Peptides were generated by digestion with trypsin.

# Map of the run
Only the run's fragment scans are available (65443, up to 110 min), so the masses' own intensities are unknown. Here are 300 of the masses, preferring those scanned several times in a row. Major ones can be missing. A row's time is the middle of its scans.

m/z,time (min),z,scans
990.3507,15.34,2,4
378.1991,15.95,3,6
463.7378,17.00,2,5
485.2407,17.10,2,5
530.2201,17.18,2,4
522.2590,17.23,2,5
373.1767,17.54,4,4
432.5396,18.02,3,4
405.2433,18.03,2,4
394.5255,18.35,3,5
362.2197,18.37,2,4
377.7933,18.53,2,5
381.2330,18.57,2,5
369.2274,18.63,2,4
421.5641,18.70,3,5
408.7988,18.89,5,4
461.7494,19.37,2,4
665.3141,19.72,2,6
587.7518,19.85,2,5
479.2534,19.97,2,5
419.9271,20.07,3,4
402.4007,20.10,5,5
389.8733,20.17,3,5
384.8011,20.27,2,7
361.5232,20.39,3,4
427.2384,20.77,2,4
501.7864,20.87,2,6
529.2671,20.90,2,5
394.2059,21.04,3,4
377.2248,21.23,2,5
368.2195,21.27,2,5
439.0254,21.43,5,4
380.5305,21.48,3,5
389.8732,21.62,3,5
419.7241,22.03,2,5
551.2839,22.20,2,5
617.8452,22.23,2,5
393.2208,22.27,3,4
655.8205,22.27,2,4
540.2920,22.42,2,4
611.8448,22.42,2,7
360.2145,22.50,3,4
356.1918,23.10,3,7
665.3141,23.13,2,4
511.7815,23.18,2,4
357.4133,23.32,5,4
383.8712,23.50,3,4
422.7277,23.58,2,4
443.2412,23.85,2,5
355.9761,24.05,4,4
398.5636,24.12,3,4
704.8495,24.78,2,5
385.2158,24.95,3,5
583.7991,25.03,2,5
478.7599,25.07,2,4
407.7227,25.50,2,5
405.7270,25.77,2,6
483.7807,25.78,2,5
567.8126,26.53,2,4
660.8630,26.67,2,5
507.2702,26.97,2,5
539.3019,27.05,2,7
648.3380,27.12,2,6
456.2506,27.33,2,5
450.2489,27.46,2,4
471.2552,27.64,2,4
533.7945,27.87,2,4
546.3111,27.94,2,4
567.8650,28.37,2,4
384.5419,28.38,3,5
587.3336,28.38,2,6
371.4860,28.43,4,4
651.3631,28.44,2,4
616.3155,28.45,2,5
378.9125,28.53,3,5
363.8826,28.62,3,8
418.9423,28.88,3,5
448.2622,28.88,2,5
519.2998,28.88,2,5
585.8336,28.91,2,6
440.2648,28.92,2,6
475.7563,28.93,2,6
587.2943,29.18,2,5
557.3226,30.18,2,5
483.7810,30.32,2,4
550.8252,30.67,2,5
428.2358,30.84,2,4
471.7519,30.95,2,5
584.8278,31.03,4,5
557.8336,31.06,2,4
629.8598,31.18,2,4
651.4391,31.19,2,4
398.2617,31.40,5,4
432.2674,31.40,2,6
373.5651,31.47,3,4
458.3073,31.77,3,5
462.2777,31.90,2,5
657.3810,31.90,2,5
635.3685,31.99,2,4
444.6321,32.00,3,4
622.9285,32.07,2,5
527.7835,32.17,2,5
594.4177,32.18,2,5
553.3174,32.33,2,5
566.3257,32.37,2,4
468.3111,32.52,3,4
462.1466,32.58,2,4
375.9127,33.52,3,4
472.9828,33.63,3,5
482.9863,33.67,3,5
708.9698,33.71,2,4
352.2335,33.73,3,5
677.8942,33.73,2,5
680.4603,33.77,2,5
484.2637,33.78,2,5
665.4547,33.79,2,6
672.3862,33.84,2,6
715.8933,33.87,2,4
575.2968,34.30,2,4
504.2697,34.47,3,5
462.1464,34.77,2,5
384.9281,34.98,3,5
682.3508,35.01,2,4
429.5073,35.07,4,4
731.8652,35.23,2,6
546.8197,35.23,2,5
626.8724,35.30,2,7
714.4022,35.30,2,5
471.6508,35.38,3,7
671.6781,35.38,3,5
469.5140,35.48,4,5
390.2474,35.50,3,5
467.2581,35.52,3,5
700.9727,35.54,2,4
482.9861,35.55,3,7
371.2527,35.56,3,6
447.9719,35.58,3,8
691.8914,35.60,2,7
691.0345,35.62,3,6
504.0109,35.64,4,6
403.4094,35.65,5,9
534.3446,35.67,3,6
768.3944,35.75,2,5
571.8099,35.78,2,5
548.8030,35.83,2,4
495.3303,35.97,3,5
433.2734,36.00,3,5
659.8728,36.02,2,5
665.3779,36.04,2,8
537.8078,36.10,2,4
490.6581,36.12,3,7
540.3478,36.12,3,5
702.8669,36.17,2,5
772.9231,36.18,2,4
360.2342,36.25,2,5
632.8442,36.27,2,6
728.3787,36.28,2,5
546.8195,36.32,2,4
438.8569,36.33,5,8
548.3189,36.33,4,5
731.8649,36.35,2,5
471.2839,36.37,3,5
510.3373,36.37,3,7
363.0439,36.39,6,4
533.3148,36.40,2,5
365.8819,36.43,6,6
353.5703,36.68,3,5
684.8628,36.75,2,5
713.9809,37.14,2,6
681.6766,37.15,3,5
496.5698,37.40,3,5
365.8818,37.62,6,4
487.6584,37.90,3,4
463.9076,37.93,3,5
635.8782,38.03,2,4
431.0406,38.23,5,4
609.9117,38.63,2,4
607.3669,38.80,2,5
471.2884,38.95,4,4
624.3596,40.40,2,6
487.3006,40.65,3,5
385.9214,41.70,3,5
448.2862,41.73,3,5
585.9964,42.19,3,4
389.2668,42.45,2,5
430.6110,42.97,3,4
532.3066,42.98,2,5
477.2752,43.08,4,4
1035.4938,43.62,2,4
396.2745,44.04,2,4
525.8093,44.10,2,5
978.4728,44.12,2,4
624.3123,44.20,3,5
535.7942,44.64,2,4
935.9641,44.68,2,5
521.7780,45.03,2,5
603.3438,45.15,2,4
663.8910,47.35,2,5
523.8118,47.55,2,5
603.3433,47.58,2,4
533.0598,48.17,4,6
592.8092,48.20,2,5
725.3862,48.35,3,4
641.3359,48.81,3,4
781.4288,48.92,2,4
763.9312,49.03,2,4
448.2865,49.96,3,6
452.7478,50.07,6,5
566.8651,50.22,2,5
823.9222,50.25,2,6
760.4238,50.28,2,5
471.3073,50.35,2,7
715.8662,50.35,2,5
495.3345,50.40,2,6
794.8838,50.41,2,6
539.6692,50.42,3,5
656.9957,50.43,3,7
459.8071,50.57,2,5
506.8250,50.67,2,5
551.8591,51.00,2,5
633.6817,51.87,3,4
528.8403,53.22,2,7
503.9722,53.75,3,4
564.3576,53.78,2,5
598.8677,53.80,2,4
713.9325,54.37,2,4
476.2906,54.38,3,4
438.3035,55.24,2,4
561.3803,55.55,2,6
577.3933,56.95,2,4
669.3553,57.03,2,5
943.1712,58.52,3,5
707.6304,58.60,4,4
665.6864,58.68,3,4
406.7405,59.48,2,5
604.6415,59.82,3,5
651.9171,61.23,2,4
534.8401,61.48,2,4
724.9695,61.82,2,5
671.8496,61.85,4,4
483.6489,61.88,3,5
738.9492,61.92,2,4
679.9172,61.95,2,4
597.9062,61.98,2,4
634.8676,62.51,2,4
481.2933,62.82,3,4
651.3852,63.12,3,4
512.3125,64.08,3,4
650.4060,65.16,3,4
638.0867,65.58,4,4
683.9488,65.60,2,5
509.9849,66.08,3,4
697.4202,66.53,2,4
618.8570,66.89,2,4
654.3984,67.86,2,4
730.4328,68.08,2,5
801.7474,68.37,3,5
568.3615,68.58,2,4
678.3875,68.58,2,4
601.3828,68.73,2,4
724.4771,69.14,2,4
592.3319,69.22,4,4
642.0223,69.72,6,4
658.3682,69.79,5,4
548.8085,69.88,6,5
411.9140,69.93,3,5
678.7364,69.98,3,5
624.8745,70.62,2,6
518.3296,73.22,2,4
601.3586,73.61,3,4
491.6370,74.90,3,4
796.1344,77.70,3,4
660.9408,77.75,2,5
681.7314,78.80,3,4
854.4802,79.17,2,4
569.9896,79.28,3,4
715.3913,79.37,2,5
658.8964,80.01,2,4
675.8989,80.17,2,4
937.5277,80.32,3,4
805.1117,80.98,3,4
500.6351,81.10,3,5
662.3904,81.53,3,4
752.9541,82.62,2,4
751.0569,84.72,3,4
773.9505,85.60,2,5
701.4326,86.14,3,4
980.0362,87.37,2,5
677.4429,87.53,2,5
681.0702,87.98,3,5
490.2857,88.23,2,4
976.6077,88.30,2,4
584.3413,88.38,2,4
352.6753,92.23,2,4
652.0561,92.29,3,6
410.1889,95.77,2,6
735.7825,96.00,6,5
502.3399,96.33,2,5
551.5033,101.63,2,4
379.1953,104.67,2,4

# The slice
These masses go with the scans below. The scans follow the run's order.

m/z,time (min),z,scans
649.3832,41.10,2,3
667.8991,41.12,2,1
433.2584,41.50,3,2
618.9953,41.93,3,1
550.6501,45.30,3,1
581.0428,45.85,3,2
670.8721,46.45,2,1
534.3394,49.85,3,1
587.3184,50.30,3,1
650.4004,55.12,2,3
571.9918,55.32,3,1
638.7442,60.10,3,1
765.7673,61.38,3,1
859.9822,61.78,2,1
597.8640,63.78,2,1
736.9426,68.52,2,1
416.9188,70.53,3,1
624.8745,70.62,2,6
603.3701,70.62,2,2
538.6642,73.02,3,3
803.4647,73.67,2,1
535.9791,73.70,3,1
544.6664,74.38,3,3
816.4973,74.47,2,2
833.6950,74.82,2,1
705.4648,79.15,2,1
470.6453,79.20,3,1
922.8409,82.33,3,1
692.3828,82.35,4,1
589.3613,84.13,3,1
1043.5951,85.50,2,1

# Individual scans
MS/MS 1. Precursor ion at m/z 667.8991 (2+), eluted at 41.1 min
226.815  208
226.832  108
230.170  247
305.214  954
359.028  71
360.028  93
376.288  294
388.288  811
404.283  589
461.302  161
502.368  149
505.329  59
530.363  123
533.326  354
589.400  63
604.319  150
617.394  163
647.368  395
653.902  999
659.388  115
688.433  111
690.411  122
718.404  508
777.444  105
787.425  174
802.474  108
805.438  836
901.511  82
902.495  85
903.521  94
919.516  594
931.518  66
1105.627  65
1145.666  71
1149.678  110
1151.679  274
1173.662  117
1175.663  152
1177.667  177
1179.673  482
Rank 1: unknown

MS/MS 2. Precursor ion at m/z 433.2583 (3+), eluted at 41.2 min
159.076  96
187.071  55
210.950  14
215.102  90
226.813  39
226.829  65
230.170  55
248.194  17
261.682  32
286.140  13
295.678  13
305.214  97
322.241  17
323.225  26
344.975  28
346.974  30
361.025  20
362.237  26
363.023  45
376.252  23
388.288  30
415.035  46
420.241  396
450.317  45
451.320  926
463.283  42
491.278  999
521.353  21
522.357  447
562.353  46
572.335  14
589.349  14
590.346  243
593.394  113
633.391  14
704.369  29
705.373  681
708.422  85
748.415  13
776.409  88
Rank 1: [+304.2071]-N[+0.9840]AVDAAK[+304.2071] - 0.99
Peaks accounted for: 159.076 internal DA-CO, 187.071 internal DA, 215.102 internal VD, 261.682 y2++, 286.140 internal AVD, 305.214 cleaved tag, 420.241 b1, 451.320 y1, 463.283 a2, 491.278 b2, 522.357 y2, 562.353 a3, 572.335 b3-H2O, 590.346 b3, 593.394 y3, 705.373 b4, 708.422 y4, 748.415 a5, 776.409 b5

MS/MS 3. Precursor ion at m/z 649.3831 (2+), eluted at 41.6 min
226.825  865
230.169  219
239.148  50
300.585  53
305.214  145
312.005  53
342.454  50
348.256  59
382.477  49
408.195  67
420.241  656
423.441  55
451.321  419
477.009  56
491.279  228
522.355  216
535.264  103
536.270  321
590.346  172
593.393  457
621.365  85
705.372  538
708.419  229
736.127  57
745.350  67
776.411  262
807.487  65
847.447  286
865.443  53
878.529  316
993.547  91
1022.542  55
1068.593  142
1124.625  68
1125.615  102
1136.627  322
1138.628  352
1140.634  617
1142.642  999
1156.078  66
Same neutral mass as scan 2, at another charge and at about the same time. The peaks in common include scan 2's b2, b3, b4, b5, y1, y2, y3 and y4.
Rank 1: [+304.2071]-N[+0.9840]AVDAAK[+304.2071] - 0.99
Peaks accounted for: 305.214 cleaved tag, 420.241 b1, 451.321 y1, 491.279 b2, 522.355 y2, 590.346 b3, 593.393 y3, 705.372 b4, 708.419 y4, 776.411 b5, 807.487 y5, 847.447 b6, 878.529 y6

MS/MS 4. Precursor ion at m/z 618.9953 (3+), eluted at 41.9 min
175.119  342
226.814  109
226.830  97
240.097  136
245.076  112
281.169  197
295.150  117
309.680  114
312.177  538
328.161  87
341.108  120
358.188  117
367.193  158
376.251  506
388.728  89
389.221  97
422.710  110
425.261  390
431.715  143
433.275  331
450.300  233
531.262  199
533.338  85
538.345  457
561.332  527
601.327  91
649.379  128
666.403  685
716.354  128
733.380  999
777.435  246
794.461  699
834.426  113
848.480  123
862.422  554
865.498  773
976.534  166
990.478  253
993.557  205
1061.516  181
Rank 1: [+304.2071]-AGQGDEQAQQLIHR - 0.99
Peaks accounted for: 175.119 y1, 245.076 internal DE, 295.150 y2-NH3, 312.177 y2, 328.161 internal QAQ, 376.251 b1, 389.221 y6-NH3++, 425.261 y3, 433.275 b2, 533.338 a3, 538.345 y4, 561.332 b3, 601.327 b4-NH3, 649.379 y5-NH3, 666.403 y5, 716.354 b5-NH3, 733.380 b5, 777.435 y6-NH3, 794.461 y6, 834.426 a6, 848.480 y7-NH3, 862.422 b6, 865.498 y7, 976.534 y8-NH3, 990.478 b7, 993.557 y8, 1061.516 b8

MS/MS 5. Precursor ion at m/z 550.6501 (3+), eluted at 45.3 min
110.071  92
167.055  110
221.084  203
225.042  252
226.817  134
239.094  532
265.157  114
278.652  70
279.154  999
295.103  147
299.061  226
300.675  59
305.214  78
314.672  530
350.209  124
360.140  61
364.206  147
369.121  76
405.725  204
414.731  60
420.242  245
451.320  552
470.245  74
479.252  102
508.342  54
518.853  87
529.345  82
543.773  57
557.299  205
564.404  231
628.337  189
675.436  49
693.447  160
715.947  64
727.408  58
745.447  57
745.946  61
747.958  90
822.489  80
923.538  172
Rank 1: [+304.2071]-N[+0.9840]HAVTEEIK[+304.2071] - 0.99
Peaks accounted for: 110.071 immonium H, 279.154 b2++, 305.214 cleaved tag, 314.672 b3++, 360.140 internal TEE, 364.206 b4++, 405.725 b5-H2O++, 414.731 b5++, 420.242 b1, 451.320 y1, 470.245 b6-H2O++, 479.252 b6++, 543.773 b7++, 557.299 b2, 564.404 y2, 628.337 b3, 675.436 y3-H2O, 693.447 y3, 727.408 b4, 822.489 y4, 923.538 y5

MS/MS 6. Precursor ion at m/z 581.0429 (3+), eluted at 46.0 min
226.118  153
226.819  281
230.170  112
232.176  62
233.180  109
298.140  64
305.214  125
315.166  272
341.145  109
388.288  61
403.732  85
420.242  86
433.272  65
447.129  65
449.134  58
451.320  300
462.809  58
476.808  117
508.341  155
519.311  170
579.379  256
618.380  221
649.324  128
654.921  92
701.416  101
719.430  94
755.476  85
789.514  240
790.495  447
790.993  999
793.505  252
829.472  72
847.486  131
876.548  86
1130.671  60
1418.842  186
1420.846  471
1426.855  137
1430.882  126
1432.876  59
Rank 1: [+304.2071]-QK[+304.2071]SPLQK[+304.2071] - 0.99
Peaks accounted for: 305.214 cleaved tag, 433.272 b1, 451.320 y1, 476.808 b3++, 579.379 y2, 789.514 y4, 876.548 y5

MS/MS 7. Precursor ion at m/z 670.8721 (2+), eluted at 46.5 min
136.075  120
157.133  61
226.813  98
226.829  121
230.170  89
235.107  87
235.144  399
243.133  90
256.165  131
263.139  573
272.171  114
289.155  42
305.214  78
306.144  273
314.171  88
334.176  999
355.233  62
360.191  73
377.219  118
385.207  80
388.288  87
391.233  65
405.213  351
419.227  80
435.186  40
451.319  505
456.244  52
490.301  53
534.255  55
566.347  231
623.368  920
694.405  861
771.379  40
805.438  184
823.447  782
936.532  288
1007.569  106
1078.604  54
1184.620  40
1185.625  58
Rank 1: VYAAIEAGDK[+304.2071] - 0.99
Peaks accounted for: 136.075 immonium Y, 235.107 internal YA, 235.144 a2, 243.133 internal IE, 256.165 internal AAI, 263.139 b2, 305.214 cleaved tag, 306.144 internal YAA, 314.171 internal AIE, 334.176 b3, 377.219 a4, 385.207 internal AAIE, 405.213 b4, 419.227 internal YAAI, 451.319 y1, 566.347 y2, 623.368 y3, 694.405 y4, 805.438 y5-H2O, 823.447 y5, 936.532 y6, 1007.569 y7, 1078.604 y8

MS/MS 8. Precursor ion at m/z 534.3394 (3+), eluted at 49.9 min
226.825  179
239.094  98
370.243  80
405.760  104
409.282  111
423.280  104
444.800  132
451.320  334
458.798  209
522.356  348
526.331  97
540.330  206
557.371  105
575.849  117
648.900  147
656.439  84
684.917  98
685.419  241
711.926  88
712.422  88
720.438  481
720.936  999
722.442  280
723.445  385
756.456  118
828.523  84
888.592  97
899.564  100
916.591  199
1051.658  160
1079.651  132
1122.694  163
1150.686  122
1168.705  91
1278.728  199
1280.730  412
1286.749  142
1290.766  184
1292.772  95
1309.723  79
Rank 1: [+304.2071]-RIVTAAYAK[+304.2071] - 0.99
Peaks accounted for: 423.280 b5++, 451.320 y1, 458.798 b6++, 522.356 y2, 540.330 b7++, 557.371 b2-NH3, 575.849 b8++, 656.439 b3-NH3, 685.419 y3, 756.456 y4, 828.523 b5-NH3, 888.592 a6, 899.564 b6-NH3, 916.591 b6, 1051.658 a7, 1079.651 b7, 1122.694 a8, 1150.686 b8

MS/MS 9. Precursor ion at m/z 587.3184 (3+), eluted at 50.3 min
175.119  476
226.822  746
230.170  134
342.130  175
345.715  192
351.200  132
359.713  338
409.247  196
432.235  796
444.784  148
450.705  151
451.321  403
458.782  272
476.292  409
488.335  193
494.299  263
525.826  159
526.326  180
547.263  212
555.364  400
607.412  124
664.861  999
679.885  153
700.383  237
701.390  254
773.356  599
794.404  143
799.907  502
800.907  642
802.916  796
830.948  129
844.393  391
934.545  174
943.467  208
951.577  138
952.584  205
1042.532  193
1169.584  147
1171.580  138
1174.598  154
Rank 1: [+304.2071]-RQEVVAPEDAWR - 0.99
Peaks accounted for: 175.119 y1, 342.130 internal PED, 351.200 b3-NH3++, 359.713 b3++, 409.247 b4++, 432.235 y3, 458.782 b5++, 494.299 b6++, 547.263 y4, 664.861 b9++, 700.383 b10++, 701.390 b3-NH3, 773.356 y6, 844.393 y7, 943.467 y8, 1042.532 y9, 1171.580 y10

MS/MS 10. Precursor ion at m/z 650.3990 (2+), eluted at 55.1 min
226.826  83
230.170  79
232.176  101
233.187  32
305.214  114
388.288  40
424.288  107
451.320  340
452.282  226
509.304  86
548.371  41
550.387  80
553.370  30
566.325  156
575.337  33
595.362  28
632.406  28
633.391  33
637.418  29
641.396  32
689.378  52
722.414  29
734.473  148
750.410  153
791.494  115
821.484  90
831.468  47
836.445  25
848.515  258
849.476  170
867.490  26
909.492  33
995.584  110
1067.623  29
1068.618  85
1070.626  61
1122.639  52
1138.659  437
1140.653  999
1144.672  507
Rank 1: [+304.2071]-FGGPSVK[+304.2071] - 0.99
Peaks accounted for: 305.214 cleaved tag, 424.288 a1, 451.320 y1, 452.282 b1, 509.304 b2, 550.387 y2, 566.325 b3, 637.418 y3, 641.396 prec-H2O++, 722.414 a5, 734.473 y4, 750.410 b5, 791.494 y5, 821.484 a6, 831.468 b6-H2O, 848.515 y6, 849.476 b6

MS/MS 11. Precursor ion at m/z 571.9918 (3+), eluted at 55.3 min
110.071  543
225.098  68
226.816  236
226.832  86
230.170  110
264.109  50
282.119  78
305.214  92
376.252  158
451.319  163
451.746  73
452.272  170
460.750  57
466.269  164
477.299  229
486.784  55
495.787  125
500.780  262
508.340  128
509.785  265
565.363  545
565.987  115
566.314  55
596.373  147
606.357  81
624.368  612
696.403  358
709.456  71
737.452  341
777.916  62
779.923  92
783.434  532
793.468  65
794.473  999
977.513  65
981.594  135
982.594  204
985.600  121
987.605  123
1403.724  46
Rank 1: [+304.2071]-ATFIGHSMGGK[+304.2071] - 0.99
Peaks accounted for: 110.071 immonium H, 225.098 internal HS, 264.109 internal GHS-H2O, 282.119 internal GHS, 305.214 cleaved tag, 376.252 b1, 451.319 y1, 451.746 y6-H2O++, 460.750 y6++, 466.269 b6++, 477.299 b2, 500.780 b7-H2O++, 508.340 y2, 509.785 b7++, 565.363 y3, 565.987 prec-H2O+++, 566.314 prec-NH3+++, 596.373 a3, 606.357 b3-H2O, 624.368 b3, 696.403 y4, 709.456 a4, 737.452 b4, 783.434 y5, 794.473 b5, 977.513 y7

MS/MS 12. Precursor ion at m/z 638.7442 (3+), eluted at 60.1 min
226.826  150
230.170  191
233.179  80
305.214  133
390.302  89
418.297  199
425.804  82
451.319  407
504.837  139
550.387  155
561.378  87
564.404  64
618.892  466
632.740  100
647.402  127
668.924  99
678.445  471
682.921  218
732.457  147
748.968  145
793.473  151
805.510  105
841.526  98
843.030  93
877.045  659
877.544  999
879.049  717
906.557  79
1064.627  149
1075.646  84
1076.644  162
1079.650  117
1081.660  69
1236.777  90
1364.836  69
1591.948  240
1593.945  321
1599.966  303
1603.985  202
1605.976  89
Rank 1: [+304.2071]-IK[+304.2071]GTLDGAVK[+304.2071] - 0.99
Peaks accounted for: 305.214 cleaved tag, 390.302 a1, 418.297 b1, 425.804 b2++, 451.319 y1, 504.837 b4++, 550.387 y2, 561.378 b5++, 618.892 b6++, 632.740 prec-H2O+++, 647.402 b7++, 678.445 y4, 682.921 b8++, 732.457 b9++, 748.968 y9++, 793.473 y5, 906.557 y6, 1064.627 y8, 1236.777 b6, 1364.836 b8

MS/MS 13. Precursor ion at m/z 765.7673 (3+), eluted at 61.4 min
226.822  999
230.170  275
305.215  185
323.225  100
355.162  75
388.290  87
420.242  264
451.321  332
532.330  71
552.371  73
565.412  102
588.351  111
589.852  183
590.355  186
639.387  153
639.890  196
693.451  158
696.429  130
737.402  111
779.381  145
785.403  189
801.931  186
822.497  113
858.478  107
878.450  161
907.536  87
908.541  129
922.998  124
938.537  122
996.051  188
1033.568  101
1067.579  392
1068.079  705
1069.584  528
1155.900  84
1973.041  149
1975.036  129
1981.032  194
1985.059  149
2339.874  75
Rank 1: [+304.2071]-DTEEVYK[+304.2071]EIEK[+304.2071] - 0.99
Peaks accounted for: 305.215 cleaved tag, 420.242 b1, 451.321 y1, 693.451 y3, 737.402 b7++, 779.381 b4, 801.931 b8++, 822.497 y4, 858.478 b9++, 878.450 b5, 922.998 b10++, 938.537 y10++

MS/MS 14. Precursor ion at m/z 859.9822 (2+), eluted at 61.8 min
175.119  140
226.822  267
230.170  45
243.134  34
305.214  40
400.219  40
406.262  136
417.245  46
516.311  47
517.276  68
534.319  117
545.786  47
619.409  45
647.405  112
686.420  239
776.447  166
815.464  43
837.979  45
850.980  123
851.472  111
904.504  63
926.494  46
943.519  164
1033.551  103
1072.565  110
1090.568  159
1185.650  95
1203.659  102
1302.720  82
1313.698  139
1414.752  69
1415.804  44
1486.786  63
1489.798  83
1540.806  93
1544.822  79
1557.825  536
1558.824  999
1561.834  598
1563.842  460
Rank 1: [+304.2071]-TQLEQEGIVLER - 0.99
Peaks accounted for: 175.119 y1, 243.134 internal LE, 305.214 cleaved tag, 400.219 y3-NH3, 406.262 b1, 417.245 y3, 516.311 y4, 534.319 b2, 619.409 a3, 647.405 b3, 686.420 y6, 776.447 b4, 815.464 y7, 850.980 prec-H2O++, 851.472 prec-NH3++, 904.504 b5, 926.494 y8-NH3, 943.519 y8, 1033.551 b6, 1072.565 y9, 1090.568 b7, 1185.650 y10, 1203.659 b8, 1302.720 b9, 1313.698 y11, 1415.804 b10

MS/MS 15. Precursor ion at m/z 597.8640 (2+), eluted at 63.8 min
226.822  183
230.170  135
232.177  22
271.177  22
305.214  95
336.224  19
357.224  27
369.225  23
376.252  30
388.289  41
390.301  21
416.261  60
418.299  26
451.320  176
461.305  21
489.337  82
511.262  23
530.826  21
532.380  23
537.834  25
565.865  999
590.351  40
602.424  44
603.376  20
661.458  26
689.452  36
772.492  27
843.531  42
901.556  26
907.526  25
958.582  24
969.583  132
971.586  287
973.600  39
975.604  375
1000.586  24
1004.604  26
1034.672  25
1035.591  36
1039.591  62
Rank 1: [+304.2071]-ALLSM[+15.9949]AIR - 0.90
Peaks accounted for: 271.177 y2-NH3, 305.214 cleaved tag, 376.252 b1, 489.337 b2, 565.865 prec-CH4SO++, 602.424 b3, 661.458 a4, 689.452 b4, 772.492 b5-CH4SO, 843.531 b6-CH4SO, 907.526 b6

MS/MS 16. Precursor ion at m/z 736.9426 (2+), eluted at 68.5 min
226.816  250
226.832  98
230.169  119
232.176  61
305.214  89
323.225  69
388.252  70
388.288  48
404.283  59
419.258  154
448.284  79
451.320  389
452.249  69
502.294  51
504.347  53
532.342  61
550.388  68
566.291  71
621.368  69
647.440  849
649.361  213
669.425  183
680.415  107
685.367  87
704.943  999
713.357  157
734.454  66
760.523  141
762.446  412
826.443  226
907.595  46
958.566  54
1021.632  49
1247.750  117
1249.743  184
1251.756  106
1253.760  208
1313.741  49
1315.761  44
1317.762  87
Rank 1: [+304.2071]-M[+15.9949]NFLPVK[+304.2071] - 0.99
Peaks accounted for: 305.214 cleaved tag, 451.320 y1, 452.249 b1, 502.294 b2-CH4SO, 550.388 y2, 566.291 b2, 647.440 y3, 649.361 b3-CH4SO, 685.367 a3, 704.943 prec-CH4SO++, 713.357 b3, 760.523 y4, 762.446 b4-CH4SO, 826.443 b4, 907.595 y5, 958.566 b6-CH4SO, 1021.632 y6

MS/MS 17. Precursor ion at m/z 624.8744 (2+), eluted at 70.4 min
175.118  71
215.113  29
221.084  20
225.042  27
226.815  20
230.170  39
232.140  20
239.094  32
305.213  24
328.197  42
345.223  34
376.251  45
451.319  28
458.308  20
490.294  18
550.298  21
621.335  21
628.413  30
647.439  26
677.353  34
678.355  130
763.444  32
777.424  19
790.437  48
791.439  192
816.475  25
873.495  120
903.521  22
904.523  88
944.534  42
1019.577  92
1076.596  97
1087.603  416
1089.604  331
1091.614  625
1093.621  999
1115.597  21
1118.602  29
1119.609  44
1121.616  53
Rank 1: [+304.2071]-AGGMGLILGR - 0.99
Peaks accounted for: 175.118 y1, 215.113 y2-NH3, 232.140 y2, 305.213 cleaved tag, 328.197 y3-NH3, 345.223 y3, 376.251 b1, 458.308 y4, 490.294 b3, 621.335 b4, 628.413 y6, 678.355 b5, 763.444 a6, 791.439 b6, 816.475 y8, 873.495 y9, 904.523 b7

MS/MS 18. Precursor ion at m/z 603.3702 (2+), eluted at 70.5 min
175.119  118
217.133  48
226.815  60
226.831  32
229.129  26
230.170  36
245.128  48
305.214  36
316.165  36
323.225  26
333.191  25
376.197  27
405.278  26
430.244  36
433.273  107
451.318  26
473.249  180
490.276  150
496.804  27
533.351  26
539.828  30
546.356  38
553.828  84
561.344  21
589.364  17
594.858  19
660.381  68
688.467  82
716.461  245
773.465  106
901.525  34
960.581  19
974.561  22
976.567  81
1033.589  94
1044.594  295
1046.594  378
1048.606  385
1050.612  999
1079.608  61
Rank 1: [+304.2071]-QLGIPFAR - 0.99
Peaks accounted for: 175.119 y1, 229.129 y2-NH3, 305.214 cleaved tag, 316.165 internal PFA, 376.197 y3-NH3, 405.278 a1, 433.273 b1, 473.249 y4-NH3, 490.276 y4, 546.356 b2, 594.858 prec-NH3++, 660.381 y6, 688.467 a4, 716.461 b4, 773.465 y7, 960.581 b6

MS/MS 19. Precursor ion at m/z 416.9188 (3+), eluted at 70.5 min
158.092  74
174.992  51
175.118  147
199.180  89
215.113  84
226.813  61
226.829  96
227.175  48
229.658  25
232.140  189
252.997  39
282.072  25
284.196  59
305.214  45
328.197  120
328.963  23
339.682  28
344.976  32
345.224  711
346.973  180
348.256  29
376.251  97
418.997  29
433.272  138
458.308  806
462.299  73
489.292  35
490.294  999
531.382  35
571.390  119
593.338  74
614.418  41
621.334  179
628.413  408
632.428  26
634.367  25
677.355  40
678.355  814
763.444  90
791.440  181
Same neutral mass as scan 17, in a different charge state and at about the same time. The peaks in common include that scan's b4, b5, b6, y1, y2, y3, y4 and y6.
Rank 1: [+304.2071]-AGGMGLILGR - 0.99
Peaks accounted for: 158.092 y1-NH3, 175.118 y1, 199.180 internal LI-CO, 215.113 y2-NH3, 227.175 internal LI, 229.658 y4++, 232.140 y2, 284.196 internal GLI, 305.214 cleaved tag, 328.197 y3-NH3, 345.224 y3, 348.256 a1, 376.251 b1, 433.272 b2, 458.308 y4, 462.299 a3, 490.294 b3, 571.390 y5, 593.338 a4, 621.334 b4, 628.413 y6, 678.355 b5, 763.444 a6, 791.440 b6

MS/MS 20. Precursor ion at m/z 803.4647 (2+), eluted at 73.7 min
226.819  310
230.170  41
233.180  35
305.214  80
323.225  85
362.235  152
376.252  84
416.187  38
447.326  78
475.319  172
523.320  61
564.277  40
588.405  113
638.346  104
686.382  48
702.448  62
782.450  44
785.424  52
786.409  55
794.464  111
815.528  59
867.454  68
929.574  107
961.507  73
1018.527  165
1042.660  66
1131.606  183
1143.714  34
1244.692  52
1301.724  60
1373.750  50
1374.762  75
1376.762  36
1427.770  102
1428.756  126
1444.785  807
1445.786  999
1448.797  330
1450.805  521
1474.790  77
Rank 1: [+304.2071]-GILGGLNITSGGSR - 0.99
Peaks accounted for: 305.214 cleaved tag, 362.235 b1, 447.326 a2, 475.319 b2, 564.277 y6, 588.405 b3, 702.448 b5, 794.464 prec-H2O++, 815.528 b6, 929.574 b7, 961.507 y10, 1018.527 y11, 1042.660 b8, 1131.606 y12, 1143.714 b9, 1244.692 y13

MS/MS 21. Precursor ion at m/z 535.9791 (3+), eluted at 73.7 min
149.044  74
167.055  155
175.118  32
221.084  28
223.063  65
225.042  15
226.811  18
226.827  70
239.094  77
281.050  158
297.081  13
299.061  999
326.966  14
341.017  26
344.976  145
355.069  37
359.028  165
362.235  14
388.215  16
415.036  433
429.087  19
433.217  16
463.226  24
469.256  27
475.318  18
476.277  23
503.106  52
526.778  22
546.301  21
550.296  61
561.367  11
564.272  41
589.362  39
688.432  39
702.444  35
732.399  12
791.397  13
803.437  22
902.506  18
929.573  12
Same neutral mass as scan 20, at another charge and at about the same time. Shared peaks include that scan's b1, b2, b5, b7 and y6.
Rank 1: [+304.2071]-GILGGLNITSGGSR - 0.90
Peaks accounted for: 175.118 y1, 362.235 b1, 463.226 y5, 475.318 b2, 564.272 y6, 702.444 b5, 791.397 y8, 929.573 b7

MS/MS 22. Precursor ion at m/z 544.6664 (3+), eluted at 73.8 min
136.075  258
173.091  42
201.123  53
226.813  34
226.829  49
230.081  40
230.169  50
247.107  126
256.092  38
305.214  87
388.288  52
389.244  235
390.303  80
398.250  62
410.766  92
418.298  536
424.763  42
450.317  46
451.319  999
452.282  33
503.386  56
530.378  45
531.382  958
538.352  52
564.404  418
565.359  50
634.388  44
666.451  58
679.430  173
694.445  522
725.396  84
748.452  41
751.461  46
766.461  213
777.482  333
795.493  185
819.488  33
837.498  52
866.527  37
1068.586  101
Rank 1: [+304.2071]-LIYTASDLK[+304.2071] - 0.99
Peaks accounted for: 136.075 immonium Y, 173.091 internal TA, 305.214 cleaved tag, 390.303 a1, 418.298 b1, 451.319 y1, 503.386 a2, 531.382 b2, 564.404 y2, 666.451 a3, 679.430 y3, 694.445 b3, 748.452 y4-H2O, 766.461 y4, 777.482 b4-H2O, 795.493 b4, 819.488 y5-H2O, 837.498 y5, 866.527 b5, 1068.586 b7

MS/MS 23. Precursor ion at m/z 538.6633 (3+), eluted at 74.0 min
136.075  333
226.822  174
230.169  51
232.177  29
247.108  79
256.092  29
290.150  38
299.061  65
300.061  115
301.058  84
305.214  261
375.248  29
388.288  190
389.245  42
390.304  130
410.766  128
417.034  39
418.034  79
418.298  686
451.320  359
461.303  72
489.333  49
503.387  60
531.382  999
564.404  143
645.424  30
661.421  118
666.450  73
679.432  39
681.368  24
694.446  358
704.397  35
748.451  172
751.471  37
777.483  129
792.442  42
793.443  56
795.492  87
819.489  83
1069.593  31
Compared with scan 22, the neutral mass is about 18.01 Da lighter. The peaks in common include scan 22's b1, b2, b3, b4, y1, y2 and y3. Shifted by that mass: scan 22's y4 to 748.451, y5 to 819.489.
Rank 1: [+304.2071]-LIYTAS[-18.0106]DLK[+304.2071] - 0.55; alternatively [+304.2071]-LIYTASD[-18.0106]LK[+304.2071] - 0.35
Too few site-determining ions to place the modification firmly.
Peaks accounted for (best match): 136.075 immonium Y, 256.092 internal AS[-18.0106]D, 305.214 cleaved tag, 390.304 a1, 418.298 b1, 451.320 y1, 503.387 a2, 531.382 b2, 564.404 y2, 661.421 y3-H2O, 666.450 a3, 679.432 y3, 694.446 b3, 748.451 y4, 777.483 b4-H2O, 795.492 b4, 819.489 y5

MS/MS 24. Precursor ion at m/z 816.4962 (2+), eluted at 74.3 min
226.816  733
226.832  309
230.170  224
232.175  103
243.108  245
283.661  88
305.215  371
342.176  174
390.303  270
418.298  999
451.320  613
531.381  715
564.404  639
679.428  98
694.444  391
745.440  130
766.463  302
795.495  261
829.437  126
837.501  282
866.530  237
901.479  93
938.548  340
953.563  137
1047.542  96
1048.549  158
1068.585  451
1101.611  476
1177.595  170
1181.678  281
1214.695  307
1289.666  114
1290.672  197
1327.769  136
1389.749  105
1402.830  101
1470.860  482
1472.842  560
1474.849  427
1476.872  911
Same neutral mass as scan 22, at another charge and at about the same time. Recurring here: that scan's b4, b5, b7, y1, y2, y3, y4 and y5.
Rank 1: [+304.2071]-LIYTASDLK[+304.2071] - 0.99
Peaks accounted for: 305.215 cleaved tag, 390.303 a1, 418.298 b1, 451.320 y1, 531.381 b2, 564.404 y2, 679.428 y3, 694.444 b3, 766.463 y4, 795.495 b4, 837.501 y5, 866.530 b5, 938.548 y6, 953.563 b6, 1068.585 b7, 1101.611 y7, 1181.678 b8, 1214.695 y8

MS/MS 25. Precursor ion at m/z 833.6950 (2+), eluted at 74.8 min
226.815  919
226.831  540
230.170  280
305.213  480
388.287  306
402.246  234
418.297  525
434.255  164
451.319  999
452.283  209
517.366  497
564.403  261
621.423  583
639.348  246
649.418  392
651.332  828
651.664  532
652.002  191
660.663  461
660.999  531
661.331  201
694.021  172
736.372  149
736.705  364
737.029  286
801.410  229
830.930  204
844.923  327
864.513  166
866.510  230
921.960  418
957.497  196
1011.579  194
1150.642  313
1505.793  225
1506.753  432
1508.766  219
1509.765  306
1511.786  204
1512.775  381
Rank 1: no peptide assigned

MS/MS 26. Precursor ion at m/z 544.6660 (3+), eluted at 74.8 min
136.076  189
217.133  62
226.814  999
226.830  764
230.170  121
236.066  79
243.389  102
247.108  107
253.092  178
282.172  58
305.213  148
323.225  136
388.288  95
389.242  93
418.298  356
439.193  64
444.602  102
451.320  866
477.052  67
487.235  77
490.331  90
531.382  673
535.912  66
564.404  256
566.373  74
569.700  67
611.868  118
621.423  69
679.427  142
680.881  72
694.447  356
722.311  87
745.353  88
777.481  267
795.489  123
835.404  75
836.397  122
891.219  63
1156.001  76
The same precursor as scan 22. Recurring here: that scan's b1, b2, b3, b4, y1, y2 and y3.
Rank 1: [+304.2071]-LIYTASDLK[+304.2071] - 0.99
Peaks accounted for: 136.076 immonium Y, 305.213 cleaved tag, 418.298 b1, 451.320 y1, 531.382 b2, 564.404 y2, 679.427 y3, 694.447 b3, 777.481 b4-H2O, 795.489 b4

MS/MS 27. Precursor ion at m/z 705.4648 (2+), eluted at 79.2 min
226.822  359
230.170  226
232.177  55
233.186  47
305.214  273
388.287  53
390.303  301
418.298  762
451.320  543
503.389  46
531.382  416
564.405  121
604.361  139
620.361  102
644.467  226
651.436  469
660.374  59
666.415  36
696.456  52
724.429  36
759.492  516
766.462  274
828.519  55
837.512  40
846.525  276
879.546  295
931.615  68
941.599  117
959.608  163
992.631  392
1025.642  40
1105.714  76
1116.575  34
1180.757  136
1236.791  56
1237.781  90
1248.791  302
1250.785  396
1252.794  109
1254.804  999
Rank 1: [+304.2071]-IILDSIK[+304.2071] - 0.99
Peaks accounted for: 305.214 cleaved tag, 390.303 a1, 418.298 b1, 451.320 y1, 503.389 a2, 531.382 b2, 564.405 y2, 644.467 b3, 651.436 y3, 696.456 prec-H2O++, 759.492 b4, 766.462 y4, 828.519 b5-H2O, 846.525 b5, 879.546 y5, 931.615 a6, 941.599 b6-H2O, 959.608 b6, 992.631 y6

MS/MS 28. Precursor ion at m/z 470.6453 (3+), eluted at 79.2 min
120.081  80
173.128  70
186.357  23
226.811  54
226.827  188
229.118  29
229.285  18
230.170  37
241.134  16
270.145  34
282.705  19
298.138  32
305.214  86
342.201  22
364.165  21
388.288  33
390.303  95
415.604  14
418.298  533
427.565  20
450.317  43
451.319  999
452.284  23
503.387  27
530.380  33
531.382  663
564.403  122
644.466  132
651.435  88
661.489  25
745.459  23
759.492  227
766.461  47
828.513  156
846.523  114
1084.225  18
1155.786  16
Same neutral mass as scan 27, in a different charge state and at about the same time. The peaks in common include that scan's b2, b3, b4, b5, y1, y2, y3 and y4.
Rank 1: [+304.2071]-IILDSIK[+304.2071] - 0.99
Peaks accounted for: 229.118 internal LD, 282.705 y2++, 305.214 cleaved tag, 342.201 internal ILD, 390.303 a1, 418.298 b1, 451.319 y1, 503.387 a2, 531.382 b2, 564.403 y2, 644.466 b3, 651.435 y3, 759.492 b4, 766.461 y4, 828.513 b5-H2O, 846.523 b5

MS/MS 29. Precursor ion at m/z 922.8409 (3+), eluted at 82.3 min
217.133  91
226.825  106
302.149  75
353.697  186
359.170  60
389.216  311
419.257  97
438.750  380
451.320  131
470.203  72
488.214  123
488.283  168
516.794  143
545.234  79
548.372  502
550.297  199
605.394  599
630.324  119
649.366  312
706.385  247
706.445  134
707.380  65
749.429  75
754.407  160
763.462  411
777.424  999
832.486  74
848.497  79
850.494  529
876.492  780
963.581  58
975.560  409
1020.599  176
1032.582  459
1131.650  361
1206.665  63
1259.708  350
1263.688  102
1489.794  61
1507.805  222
Rank 1: [+304.2071]-NMVGAVVGVQPFGGEGLSGTGPK[+304.2071] - 0.99
Peaks accounted for: 302.149 internal PFG, 359.170 internal PFGG, 419.257 b1, 451.320 y1, 488.214 internal PFGGE, 545.234 internal PFGGEG, 548.372 y2, 550.297 b2, 605.394 y3, 649.366 b3, 706.385 b4, 706.445 y4, 749.429 a5, 754.407 y13++, 763.462 y5, 777.424 b5, 832.486 y6-H2O, 848.497 a6, 850.494 y6, 876.492 b6, 963.581 y7, 975.560 b7, 1020.599 y8, 1032.582 b8, 1131.650 b9, 1206.665 y10, 1259.708 b10, 1263.688 y11, 1489.794 y13-H2O, 1507.805 y13

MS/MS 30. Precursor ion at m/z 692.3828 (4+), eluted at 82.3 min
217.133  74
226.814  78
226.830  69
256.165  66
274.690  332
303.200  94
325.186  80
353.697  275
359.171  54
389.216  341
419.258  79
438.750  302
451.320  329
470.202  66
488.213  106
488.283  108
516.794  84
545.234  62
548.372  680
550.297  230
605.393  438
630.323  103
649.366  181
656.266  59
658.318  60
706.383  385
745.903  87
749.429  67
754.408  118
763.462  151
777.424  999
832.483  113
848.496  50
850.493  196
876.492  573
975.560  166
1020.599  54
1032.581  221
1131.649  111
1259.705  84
The same neutral mass as scan 29, at another charge and at about the same time. The peaks in common include that scan's b10, y1, y2, y3, y5, y6, y8 and y13++.
Rank 1: [+304.2071]-NMVGAVVGVQPFGGEGLSGTGPK[+304.2071] - 0.99
Peaks accounted for: 256.165 internal VVG, 274.690 y2++, 303.200 y3++, 325.186 internal VQP, 359.171 internal PFGG, 419.258 b1, 451.320 y1, 488.213 internal PFGGE, 545.234 internal PFGGEG, 548.372 y2, 550.297 b2, 605.393 y3, 649.366 b3, 706.383 b4, 749.429 a5, 754.408 y13++, 763.462 y5, 777.424 b5, 832.483 y6-H2O, 848.496 a6, 850.493 y6, 876.492 b6, 975.560 b7, 1020.599 y8, 1032.581 b8, 1131.649 b9, 1259.705 b10

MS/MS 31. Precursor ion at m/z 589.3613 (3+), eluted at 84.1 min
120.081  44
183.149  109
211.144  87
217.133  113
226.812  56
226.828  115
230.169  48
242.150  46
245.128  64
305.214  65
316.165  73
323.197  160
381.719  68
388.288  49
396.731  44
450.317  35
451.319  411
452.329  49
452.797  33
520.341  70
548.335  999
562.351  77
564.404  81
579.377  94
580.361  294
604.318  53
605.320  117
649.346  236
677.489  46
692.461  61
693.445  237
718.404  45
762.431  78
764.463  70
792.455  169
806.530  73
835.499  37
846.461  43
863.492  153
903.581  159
Rank 1: [+304.2071]-ADSALQALLQK[+304.2071] - 0.99
Peaks accounted for: 305.214 cleaved tag, 451.319 y1, 562.351 y2-NH3, 579.377 y2, 649.346 b4, 692.461 y3, 762.431 b5

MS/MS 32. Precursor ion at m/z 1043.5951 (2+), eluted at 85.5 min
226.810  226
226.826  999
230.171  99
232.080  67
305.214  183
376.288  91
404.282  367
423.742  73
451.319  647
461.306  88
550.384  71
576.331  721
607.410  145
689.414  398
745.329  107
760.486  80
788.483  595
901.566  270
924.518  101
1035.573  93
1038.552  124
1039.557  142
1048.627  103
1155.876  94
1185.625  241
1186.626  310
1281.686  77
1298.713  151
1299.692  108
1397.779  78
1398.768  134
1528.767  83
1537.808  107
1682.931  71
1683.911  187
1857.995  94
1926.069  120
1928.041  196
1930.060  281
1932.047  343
Rank 1: [+304.2071]-VGDIVIFND[-18.0106]GYGVK[+304.2071] - 0.85; alternatively none of these - 0.15
Peaks accounted for: 305.214 cleaved tag, 376.288 a1, 404.282 b1, 451.319 y1, 461.306 b2, 550.384 y2, 576.331 b3, 607.410 y3, 689.414 b4, 760.486 a5, 788.483 b5, 901.566 b6, 924.518 y6, 1038.552 y7, 1039.557 y7 iso1, 1048.627 b7, 1185.625 y8, 1186.626 y8 iso1, 1281.686 y9-NH3, 1298.713 y9, 1299.692 b10-NH3, 1397.779 y10

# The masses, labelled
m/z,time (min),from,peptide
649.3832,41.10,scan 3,[+304.2071]-N[+0.9840]AVDAAK[+304.2071]
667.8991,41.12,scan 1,not assigned
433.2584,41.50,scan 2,[+304.2071]-N[+0.9840]AVDAAK[+304.2071]
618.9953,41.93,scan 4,[+304.2071]-AGQGDEQAQQLIHR
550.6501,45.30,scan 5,[+304.2071]-N[+0.9840]HAVTEEIK[+304.2071]
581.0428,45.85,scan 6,[+304.2071]-QK[+304.2071]SPLQK[+304.2071]
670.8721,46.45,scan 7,VYAAIEAGDK[+304.2071]
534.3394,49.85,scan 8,[+304.2071]-RIVTAAYAK[+304.2071]
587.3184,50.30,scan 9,[+304.2071]-RQEVVAPEDAWR
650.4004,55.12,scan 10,[+304.2071]-FGGPSVK[+304.2071]
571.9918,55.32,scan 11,[+304.2071]-ATFIGHSMGGK[+304.2071]
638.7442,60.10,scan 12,[+304.2071]-IK[+304.2071]GTLDGAVK[+304.2071]
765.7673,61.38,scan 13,[+304.2071]-DTEEVYK[+304.2071]EIEK[+304.2071]
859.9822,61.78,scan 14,[+304.2071]-TQLEQEGIVLER
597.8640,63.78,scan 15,[+304.2071]-ALLSM[+15.9949]AIR
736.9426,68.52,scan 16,[+304.2071]-M[+15.9949]NFLPVK[+304.2071]
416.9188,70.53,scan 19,[+304.2071]-AGGMGLILGR
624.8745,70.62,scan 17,[+304.2071]-AGGMGLILGR
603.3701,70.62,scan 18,[+304.2071]-QLGIPFAR
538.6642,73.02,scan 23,[+304.2071]-LIYTAS[-18.0106]DLK[+304.2071] (site uncertain)
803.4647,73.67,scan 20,[+304.2071]-GILGGLNITSGGSR
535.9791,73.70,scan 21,[+304.2071]-GILGGLNITSGGSR
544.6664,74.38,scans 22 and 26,[+304.2071]-LIYTASDLK[+304.2071]
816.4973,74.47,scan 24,[+304.2071]-LIYTASDLK[+304.2071]
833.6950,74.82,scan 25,not assigned
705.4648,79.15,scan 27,[+304.2071]-IILDSIK[+304.2071]
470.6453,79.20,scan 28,[+304.2071]-IILDSIK[+304.2071]
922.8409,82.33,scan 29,[+304.2071]-NMVGAVVGVQPFGGEGLSGTGPK[+304.2071]
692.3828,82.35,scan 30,[+304.2071]-NMVGAVVGVQPFGGEGLSGTGPK[+304.2071]
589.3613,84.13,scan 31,[+304.2071]-ADSALQALLQK[+304.2071]
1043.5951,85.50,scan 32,[+304.2071]-VGDIVIFND[-18.0106]GYGVK[+304.2071]